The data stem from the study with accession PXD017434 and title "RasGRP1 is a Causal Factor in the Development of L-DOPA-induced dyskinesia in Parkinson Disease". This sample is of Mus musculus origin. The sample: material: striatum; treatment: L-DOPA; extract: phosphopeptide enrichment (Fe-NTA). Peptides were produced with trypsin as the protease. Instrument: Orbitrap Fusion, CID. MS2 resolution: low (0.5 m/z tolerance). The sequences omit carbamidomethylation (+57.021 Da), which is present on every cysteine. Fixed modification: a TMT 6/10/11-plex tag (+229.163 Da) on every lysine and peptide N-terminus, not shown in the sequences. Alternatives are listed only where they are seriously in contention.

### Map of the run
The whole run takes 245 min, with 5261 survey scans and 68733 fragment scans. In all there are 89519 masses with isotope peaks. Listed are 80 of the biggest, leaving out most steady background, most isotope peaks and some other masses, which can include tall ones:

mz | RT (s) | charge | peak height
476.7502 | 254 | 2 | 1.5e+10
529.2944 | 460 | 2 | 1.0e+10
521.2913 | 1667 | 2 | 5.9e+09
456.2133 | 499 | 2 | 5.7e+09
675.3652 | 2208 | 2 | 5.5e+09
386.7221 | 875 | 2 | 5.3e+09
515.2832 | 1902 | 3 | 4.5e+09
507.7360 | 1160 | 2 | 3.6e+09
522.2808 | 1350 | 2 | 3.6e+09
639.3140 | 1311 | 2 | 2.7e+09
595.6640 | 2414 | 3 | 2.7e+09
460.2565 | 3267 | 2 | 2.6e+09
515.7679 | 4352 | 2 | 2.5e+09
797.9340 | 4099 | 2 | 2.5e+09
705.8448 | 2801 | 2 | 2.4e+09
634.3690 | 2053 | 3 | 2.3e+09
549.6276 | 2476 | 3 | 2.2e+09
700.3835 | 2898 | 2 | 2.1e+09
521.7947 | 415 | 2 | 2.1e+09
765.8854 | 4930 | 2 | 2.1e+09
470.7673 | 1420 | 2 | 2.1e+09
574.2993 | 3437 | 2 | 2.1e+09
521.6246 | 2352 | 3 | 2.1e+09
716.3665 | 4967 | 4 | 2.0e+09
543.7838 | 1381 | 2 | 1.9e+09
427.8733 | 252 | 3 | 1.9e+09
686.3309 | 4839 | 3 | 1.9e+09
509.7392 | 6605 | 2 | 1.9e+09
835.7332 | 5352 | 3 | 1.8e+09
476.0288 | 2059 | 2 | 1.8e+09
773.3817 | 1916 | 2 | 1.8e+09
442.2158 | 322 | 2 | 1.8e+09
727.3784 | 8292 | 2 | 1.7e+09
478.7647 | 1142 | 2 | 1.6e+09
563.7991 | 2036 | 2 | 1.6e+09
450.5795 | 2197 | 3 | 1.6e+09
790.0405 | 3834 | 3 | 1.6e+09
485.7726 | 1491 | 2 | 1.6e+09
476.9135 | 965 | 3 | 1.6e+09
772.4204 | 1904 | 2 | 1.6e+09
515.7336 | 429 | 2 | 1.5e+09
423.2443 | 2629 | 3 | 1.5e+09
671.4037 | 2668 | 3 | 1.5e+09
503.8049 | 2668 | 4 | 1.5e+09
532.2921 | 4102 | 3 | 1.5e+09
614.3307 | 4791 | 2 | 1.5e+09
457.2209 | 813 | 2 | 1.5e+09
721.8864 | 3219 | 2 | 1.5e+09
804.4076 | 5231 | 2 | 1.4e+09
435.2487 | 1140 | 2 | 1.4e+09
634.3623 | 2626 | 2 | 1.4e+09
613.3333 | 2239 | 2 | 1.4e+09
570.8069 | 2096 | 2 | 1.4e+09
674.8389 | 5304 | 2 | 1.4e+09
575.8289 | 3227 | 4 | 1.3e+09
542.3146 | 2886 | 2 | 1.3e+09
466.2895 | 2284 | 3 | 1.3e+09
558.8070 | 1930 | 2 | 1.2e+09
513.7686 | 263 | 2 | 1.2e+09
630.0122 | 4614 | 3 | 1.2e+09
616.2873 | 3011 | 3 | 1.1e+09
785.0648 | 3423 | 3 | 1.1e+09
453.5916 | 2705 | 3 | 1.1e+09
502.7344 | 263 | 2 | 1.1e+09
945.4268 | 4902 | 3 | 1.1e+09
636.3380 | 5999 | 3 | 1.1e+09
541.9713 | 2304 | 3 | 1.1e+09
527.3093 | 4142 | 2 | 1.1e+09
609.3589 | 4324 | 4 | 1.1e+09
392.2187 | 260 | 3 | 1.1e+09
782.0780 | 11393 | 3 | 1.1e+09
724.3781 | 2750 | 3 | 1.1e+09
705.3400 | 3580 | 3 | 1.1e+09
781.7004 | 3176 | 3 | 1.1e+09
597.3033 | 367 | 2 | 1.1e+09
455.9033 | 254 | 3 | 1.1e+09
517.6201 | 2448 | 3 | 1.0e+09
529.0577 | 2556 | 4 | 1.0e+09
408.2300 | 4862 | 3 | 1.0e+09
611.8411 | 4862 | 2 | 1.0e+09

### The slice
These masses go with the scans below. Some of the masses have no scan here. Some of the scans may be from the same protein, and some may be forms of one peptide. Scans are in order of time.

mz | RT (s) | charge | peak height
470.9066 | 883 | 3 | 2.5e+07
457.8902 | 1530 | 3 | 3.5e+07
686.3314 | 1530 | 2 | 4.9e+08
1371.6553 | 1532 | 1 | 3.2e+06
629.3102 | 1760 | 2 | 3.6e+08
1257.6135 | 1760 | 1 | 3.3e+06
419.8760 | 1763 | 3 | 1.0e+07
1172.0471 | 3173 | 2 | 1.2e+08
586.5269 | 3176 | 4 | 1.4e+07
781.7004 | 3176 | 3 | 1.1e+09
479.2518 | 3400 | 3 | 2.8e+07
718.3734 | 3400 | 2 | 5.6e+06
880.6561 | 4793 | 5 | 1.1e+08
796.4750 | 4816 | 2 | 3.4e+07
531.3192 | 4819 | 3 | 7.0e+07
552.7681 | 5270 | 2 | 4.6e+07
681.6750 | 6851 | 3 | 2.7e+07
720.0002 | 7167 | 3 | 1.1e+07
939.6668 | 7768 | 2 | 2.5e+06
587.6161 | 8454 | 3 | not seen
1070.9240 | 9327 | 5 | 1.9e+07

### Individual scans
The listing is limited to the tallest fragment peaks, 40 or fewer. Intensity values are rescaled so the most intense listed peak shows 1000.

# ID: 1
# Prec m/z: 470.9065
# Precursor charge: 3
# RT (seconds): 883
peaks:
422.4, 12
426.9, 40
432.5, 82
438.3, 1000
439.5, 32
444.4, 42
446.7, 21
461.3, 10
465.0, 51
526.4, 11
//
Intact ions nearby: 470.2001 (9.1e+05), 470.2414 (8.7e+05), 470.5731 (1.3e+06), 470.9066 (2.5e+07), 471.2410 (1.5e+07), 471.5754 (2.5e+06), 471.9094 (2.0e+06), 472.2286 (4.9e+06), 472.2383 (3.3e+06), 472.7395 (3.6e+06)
Ions assigned: 438.3: precursor-98^3 | 426.9: b6-98^2
Possible sequences:
* RPSNVS[Phospho]QASR (55%)
* RPS[Phospho]NVSQASR (35%)
Too few site-determining ions to place the modification firmly.

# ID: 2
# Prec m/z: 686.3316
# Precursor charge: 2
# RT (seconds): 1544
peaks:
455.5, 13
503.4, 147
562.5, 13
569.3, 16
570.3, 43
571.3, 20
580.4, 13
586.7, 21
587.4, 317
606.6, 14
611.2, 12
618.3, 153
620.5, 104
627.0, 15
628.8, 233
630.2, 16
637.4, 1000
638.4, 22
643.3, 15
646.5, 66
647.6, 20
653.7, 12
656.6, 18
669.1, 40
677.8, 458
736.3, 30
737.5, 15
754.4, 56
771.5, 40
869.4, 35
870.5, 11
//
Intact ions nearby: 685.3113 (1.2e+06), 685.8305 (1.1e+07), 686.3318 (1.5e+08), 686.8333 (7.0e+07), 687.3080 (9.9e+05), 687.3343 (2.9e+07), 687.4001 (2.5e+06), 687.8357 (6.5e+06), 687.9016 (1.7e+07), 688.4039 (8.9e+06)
Ions assigned: 637.4: precursor-98^2 | 587.4: y3 | 618.3: b4 | 503.4: b3 | 620.5: b7^2 | 754.4: y4 | 570.3: y3-17 | 771.5: y5-98 | 869.4: y5 | 736.3: y4-18 | 737.5: y4-18 13C | 870.5: y5 13C
Possible sequences:
* GTDDS[Phospho]PKN (99%)

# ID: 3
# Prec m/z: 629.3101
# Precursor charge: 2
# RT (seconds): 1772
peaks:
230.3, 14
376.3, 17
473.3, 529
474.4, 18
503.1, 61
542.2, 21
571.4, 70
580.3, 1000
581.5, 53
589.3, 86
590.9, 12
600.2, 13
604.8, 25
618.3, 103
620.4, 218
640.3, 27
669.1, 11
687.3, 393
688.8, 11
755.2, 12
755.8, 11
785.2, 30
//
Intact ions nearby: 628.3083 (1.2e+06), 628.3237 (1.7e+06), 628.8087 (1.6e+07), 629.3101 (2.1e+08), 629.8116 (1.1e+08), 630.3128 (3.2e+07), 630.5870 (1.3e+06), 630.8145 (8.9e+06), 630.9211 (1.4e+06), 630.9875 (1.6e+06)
Compared with scan 2, the neutral mass is about 114.04 Da lighter. Recurring here: scan 2's b3 and b4. Moved by the same mass: scan 2's y3 to 473.3 (y2 here), y4 to 640.3 (y3 here).
Ions assigned: 580.3: precursor-98^2 | 473.3: y2 | 687.3: b5-98 | 620.4: precursor-18^2 | 618.3: b4 | 503.1: b3 | 785.2: b5 | 640.3: y3 | 542.2: y3-98 | 474.4: y2 13C | 376.3: y1 | 600.2: b4-18
Possible sequences:
* GTDDS[Phospho]PK (99%)

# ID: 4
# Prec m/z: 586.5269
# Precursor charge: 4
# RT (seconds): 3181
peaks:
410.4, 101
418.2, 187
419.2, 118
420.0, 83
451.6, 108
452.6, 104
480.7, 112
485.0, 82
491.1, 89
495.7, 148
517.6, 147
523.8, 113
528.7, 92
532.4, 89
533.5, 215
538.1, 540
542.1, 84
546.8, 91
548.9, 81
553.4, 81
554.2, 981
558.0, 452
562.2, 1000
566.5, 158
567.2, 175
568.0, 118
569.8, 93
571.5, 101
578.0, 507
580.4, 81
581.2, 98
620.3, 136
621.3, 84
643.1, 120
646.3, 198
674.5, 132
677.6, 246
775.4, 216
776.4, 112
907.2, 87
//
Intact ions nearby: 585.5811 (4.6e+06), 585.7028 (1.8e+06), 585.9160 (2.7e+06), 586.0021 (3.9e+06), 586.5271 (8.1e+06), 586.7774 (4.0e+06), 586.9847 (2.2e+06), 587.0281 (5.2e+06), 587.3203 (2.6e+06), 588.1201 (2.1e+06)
Ions assigned: 562.2: precursor-98^4 | 677.6: b8^2 | 775.4: y6 | 646.3: y5 | 418.2: y3 | 495.7: y8^2 | 620.3: b7^2 or y14-98^3 | 776.4: y6 13C | 571.5: b7-98^2 | 907.2: b12^2
Possible sequences:
* GTDDS[Phospho]PKNSQEDLQDR (80%)
* GT[Phospho]DDSPKNSQEDLQDR (10%)
Too few site-determining ions to place the modification firmly.

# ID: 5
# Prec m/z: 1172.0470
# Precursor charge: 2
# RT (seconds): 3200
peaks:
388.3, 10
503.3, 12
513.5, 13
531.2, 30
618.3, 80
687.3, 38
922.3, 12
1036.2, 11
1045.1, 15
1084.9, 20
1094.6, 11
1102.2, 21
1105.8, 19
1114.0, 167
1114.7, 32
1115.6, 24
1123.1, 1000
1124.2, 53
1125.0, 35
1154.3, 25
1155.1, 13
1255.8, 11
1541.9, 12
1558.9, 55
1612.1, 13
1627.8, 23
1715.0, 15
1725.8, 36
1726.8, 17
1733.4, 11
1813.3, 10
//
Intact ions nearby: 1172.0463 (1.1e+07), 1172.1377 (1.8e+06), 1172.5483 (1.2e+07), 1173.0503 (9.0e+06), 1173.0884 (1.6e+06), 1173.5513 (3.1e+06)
Relative to scan 2, the neutral mass is about 971.43 Da heavier. Shared peaks include that scan's b3 and b4. Shifted by that mass: that scan's y3 to 1558.9 (y11 here), y4 to 1725.8 (y12 here).
Ions assigned: 1123.1: precursor-98^2 | 618.3: b4 | 1558.9: y11 | 687.3: b5-98 | 1725.8: y12 | 531.2: y4 | 1627.8: y12-98 | 1084.9: b15^2 | 1726.8: y12 13C | 503.3: b3 | 1255.8: b8-98 | 388.3: b2
Possible sequences:
* GTDDS[Phospho]PKNSQEDLQDR (90%)

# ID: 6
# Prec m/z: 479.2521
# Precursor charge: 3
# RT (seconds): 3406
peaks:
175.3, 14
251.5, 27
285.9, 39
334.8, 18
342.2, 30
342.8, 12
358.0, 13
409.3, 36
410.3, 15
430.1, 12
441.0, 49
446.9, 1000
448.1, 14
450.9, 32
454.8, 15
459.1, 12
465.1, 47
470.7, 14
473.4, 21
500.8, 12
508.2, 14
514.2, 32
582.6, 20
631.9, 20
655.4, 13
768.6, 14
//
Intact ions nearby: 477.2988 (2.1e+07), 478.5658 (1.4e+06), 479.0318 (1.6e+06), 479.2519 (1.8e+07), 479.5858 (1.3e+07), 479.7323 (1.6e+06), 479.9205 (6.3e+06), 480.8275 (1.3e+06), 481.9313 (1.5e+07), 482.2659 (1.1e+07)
Ions assigned: 446.9: precursor-98^3 | 285.9: b3-98^2 | 409.3: y3 | 342.2: b4-98^2 | 582.6: b8-98^2 | 655.4: y5
Possible sequences:
* RDS[Phospho]LFVPHR (99%)

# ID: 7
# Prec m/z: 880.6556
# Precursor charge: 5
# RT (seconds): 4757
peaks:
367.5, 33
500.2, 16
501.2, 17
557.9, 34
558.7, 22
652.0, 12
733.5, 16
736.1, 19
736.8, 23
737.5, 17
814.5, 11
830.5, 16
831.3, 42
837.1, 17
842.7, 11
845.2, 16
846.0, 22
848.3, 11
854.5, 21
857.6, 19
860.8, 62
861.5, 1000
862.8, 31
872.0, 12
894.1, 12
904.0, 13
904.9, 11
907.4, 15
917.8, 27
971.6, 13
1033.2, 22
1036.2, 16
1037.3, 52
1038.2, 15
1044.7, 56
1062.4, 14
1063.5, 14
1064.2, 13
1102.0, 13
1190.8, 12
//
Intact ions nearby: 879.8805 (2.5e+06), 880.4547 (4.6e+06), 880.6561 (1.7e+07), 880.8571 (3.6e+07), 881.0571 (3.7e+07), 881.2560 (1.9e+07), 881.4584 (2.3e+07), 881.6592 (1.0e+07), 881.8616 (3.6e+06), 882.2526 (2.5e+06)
Ions assigned: 861.5: precursor-98^5 | 557.9: b6^2 | 367.5: y2^2 | 1033.2: b20^3
Possible sequences:
* EGKPEDEVEPEDEEKS[Phospho]DEEEKPDKK (90%)

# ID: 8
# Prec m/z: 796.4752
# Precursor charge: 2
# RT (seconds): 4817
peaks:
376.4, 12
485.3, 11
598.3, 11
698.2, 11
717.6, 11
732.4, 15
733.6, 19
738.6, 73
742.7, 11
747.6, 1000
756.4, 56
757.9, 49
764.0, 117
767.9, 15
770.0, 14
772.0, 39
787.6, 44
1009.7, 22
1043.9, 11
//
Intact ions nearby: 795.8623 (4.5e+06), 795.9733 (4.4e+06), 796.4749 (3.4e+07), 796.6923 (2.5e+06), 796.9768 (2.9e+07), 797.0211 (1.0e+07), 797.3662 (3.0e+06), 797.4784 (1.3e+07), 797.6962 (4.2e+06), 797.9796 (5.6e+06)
Ions assigned: 747.6: precursor-98^2 | 787.6: precursor-18^2 | 1009.7: y4 | 733.6: y2 | 485.3: b3-98 | 598.3: b4-98
Possible sequences:
* VSS[Phospho]IYKK (55%)
* VS[Phospho]SIYKK (45%)
Too few site-determining ions to place the modification firmly.

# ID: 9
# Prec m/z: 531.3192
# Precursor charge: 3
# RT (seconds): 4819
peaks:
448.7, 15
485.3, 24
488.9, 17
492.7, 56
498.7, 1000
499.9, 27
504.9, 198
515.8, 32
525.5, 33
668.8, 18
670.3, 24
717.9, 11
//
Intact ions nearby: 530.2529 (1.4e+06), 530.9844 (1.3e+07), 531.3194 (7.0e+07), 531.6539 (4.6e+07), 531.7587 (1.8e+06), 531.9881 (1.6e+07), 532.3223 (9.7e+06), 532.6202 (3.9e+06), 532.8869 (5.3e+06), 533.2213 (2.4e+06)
Ions assigned: 498.7: precursor-98^3 | 504.9: y4^2 | 525.5: precursor-18^3 | 485.3: b3-98
Possible sequences:
* VS[Phospho]SIYKK (40%)
* VSS[Phospho]IYKK (35%)
* VSSIY[Phospho]KK (10%)
Too few site-determining ions to place the modification firmly.

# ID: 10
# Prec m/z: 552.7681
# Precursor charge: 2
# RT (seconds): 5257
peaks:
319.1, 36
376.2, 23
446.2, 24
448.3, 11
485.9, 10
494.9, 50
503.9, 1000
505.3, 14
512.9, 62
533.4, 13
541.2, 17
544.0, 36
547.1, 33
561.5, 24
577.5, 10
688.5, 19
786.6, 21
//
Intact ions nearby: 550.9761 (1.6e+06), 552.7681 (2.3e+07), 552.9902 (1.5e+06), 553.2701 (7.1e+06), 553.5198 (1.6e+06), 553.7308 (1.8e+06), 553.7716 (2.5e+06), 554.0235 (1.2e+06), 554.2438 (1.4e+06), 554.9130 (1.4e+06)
Ions assigned: 503.9: precursor-98^2 | 319.1: y3 | 544.0: precursor-18^2 | 561.5: y5 | 446.2: b2-98 | 786.6: b4 | 688.5: b4-98
Possible sequences:
* FS[Phospho]LEGSR (98%)

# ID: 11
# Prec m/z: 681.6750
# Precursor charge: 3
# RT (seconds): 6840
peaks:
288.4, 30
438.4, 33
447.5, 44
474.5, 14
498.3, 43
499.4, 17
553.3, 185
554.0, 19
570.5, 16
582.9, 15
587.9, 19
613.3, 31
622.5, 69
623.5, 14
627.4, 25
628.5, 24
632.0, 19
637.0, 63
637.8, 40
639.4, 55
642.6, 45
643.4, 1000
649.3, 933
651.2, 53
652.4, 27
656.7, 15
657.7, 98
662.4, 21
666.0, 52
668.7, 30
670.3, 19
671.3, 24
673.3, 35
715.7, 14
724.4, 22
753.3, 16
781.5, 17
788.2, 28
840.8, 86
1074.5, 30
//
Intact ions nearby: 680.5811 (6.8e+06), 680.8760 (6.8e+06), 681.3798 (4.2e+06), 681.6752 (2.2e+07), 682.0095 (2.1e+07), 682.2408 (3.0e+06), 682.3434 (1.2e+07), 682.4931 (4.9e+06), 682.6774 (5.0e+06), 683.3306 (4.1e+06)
Ions assigned: 649.3: precursor-98^3 | 553.3: y9^2 or b3-17 | 637.0: y10^2 | 447.5: y7^2 | 498.3: y4 | 438.4: y7-18^2 | 288.4: y2 | 627.4: y5 | 671.3: y11-18^2 | 724.4: b11-98^2 | 499.4: y4 13C
Possible sequences:
* LNINSS[Phospho]PDEHEPLLR (95%)

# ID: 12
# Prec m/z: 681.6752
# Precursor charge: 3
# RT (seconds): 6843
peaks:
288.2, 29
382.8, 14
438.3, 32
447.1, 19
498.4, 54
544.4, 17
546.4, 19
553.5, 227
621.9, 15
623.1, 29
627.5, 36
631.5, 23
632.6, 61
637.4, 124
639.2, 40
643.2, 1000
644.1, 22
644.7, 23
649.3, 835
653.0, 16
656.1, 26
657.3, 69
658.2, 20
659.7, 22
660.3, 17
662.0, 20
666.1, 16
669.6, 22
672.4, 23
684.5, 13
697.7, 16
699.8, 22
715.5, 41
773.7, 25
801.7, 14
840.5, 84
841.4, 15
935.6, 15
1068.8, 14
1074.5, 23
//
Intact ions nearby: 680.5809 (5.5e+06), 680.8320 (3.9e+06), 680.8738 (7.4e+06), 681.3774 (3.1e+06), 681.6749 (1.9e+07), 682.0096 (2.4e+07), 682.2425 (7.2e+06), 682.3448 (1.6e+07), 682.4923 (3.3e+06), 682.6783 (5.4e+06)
Same precursor as scan 11 and at about the same time. Recurring here: scan 11's y2, y4 and y5.
Ions assigned: 649.3: precursor-98^3 | 553.5: y9^2 or b3-17 | 840.5: b6-98 | 498.4: y4 | 627.5: y5 | 438.3: y7-18^2 | 288.2: y2 | 659.7: b10-98^2 | 841.4: b6-98 13C
Possible sequences:
* LNINSS[Phospho]PDEHEPLLR (80%)
* LNINS[Phospho]SPDEHEPLLR (20%)
Too few site-determining ions to place the modification firmly.

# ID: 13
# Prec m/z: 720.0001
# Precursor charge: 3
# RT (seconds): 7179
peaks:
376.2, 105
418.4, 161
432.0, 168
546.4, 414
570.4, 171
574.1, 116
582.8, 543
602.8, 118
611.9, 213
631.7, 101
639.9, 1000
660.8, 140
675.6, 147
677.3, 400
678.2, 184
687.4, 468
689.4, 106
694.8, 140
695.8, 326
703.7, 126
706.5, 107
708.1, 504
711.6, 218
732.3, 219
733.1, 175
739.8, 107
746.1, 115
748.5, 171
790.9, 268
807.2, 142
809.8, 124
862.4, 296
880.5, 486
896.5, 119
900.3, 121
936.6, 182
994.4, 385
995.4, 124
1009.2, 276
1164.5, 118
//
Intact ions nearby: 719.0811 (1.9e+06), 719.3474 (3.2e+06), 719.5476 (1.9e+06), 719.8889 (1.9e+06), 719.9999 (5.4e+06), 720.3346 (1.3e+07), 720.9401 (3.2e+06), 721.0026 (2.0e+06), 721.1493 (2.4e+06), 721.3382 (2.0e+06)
Ions assigned: 639.9: y11^2 | 582.8: y10^2 | 880.5: b6 | 687.4: precursor-98^3 | 546.4: y4 | 677.3: y5 | 994.4: b7 | 611.9: b9^2 | 678.2: y5 13C | 936.6: y8 | 748.5: y6 | 418.4: y3 | 807.2: b13^2 | 995.4: b7 13C | 896.5: b7-98 | 1164.5: y10 | 602.8: b9-18^2 | 739.8: y13^2 | 689.4: y12^2
Possible sequences:
* SVS[Phospho]PTVNPMSTAMQNER (70%)
* SVSPT[Phospho]VNPMSTAMQNER (20%)
* S[Phospho]VSPTVNPMSTAMQNER (10%)
Too few site-determining ions to place the modification firmly.

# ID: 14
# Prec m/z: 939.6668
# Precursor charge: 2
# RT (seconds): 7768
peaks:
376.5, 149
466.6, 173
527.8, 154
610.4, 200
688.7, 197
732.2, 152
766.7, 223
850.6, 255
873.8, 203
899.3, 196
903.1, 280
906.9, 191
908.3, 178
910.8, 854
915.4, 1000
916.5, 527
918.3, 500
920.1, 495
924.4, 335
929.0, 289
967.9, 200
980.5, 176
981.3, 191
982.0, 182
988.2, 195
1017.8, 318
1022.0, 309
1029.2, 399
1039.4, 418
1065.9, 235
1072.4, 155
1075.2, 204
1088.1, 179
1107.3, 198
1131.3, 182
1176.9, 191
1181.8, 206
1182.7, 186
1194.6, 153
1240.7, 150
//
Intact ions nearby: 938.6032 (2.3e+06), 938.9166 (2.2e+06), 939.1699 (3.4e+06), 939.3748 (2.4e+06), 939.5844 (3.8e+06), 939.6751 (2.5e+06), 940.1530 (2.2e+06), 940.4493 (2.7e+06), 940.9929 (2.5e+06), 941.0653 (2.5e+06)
Ions assigned: none made
Possible sequences: no peptide assigned

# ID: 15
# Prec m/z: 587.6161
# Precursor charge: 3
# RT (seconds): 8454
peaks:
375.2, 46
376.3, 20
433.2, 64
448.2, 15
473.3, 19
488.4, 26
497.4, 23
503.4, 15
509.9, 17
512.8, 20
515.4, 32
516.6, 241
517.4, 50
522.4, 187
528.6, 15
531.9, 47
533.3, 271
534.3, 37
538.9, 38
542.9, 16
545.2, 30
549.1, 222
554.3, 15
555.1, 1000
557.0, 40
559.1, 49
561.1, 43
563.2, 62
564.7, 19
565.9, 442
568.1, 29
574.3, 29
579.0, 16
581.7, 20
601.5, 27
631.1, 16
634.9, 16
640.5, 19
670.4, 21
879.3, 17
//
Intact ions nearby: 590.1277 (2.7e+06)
Ions assigned: 555.1: precursor-98^3 | 565.9: y9^2 | 533.3: b3-98 | 531.9: b7-98^2 | 375.2: y3 | 534.3: b3-98 13C | 601.5: y5 | 488.4: y4 | 497.4: b6^2 | 670.4: y6-98
Possible sequences:
* FSS[Phospho]PHQS[Phospho]LLSIR (75%)
* FS[Phospho]SPHQS[Phospho]LLSIR (20%)
Too few site-determining ions to place the modification firmly.

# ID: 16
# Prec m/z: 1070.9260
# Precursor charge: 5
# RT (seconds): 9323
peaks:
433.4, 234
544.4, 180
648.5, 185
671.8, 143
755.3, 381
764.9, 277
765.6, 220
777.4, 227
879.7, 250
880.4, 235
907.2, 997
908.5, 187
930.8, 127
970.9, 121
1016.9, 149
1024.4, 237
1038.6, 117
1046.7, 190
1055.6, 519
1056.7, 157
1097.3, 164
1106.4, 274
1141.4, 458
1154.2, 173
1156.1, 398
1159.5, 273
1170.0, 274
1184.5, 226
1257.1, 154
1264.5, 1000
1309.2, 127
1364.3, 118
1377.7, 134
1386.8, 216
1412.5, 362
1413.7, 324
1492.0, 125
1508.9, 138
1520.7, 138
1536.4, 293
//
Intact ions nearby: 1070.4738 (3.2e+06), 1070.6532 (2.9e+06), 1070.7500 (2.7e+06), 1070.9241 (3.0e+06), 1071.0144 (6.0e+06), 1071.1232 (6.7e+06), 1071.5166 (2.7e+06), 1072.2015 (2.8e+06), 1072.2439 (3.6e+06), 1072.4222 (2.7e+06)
Ions assigned: 1377.7: b20-18^2 | 1309.2: b30^3
Possible sequences:
* ECDNALRELETVKGMLENPNEPVSDLSYFDCIESVMENSK at M+1 (35%)

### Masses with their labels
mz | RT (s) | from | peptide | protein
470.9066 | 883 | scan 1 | RPSNVS[Phospho]QASR (site uncertain) | Scn2a
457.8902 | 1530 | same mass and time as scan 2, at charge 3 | GTDDS[Phospho]PKN | Tceal3 (or a close relative)
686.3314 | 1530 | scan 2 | GTDDS[Phospho]PKN | Tceal3 (or a close relative)
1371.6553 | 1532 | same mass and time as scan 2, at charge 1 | GTDDS[Phospho]PKN | Tceal3 (or a close relative)
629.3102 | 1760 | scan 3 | GTDDS[Phospho]PK | Tceal3 (or a close relative)
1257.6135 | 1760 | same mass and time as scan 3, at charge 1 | GTDDS[Phospho]PK | Tceal3 (or a close relative)
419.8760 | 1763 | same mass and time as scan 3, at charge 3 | GTDDS[Phospho]PK | Tceal3 (or a close relative)
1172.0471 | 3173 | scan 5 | GTDDS[Phospho]PKNSQEDLQDR | Tceal3 (or a close relative)
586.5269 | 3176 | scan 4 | GTDDS[Phospho]PKNSQEDLQDR (site uncertain) | Tceal3 (or a close relative)
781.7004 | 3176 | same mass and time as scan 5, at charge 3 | GTDDS[Phospho]PKNSQEDLQDR | Tceal3 (or a close relative)
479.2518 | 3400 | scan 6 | RDS[Phospho]LFVPHR | Scn2a (or a close relative)
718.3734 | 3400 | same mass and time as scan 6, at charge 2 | RDS[Phospho]LFVPHR | Scn2a (or a close relative)
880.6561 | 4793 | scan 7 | EGKPEDEVEPEDEEKS[Phospho]DEEEKPDKK | a variant or close relative of Tceal3
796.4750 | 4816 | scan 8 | VSS[Phospho]IYKK (site uncertain) | Scn2a
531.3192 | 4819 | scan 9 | VS[Phospho]SIYKK (site uncertain) | Scn2a
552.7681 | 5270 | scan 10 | FS[Phospho]LEGSR | Scn2a
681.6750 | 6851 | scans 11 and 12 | LNINSS[Phospho]PDEHEPLLR | Bmpr2
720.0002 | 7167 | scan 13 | SVS[Phospho]PTVNPMSTAMQNER (site uncertain) | Bmpr2
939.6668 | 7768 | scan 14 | unknown | -
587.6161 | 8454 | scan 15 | FSS[Phospho]PHQS[Phospho]LLSIR (site uncertain) | Scn2a
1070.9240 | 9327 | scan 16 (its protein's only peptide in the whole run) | ECDNALRELETVKGMLENPNEPVSDLSYFDCIESVMENSK at M+1 (only a guess) | Tln2, if the peptide is right (rests on one peptide)

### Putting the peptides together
- Scans 1, 6, 8, 9, 10 and 15: 5 peptides of Sodium channel protein type 2 subunit alpha (Scn2a, B1AWN6). These scans cover residues 539-545, 552-563, 608-616, 621-630 and 1929-1935 of its 2006 residues. 1 of the peptides could also come from a close relative.
- Scans 2, 3, 4, 5 and 7: 4 peptides of Transcription elongation factor A protein-like 3 (Tceal3, Q8R0A5) or of its close relatives.
- Scans 11, 12 and 13: 2 peptides of Bone morphogenetic protein receptor type-2 (Bmpr2, O35607). These scans cover residues 513-529 and 858-872 of its 1038 residues.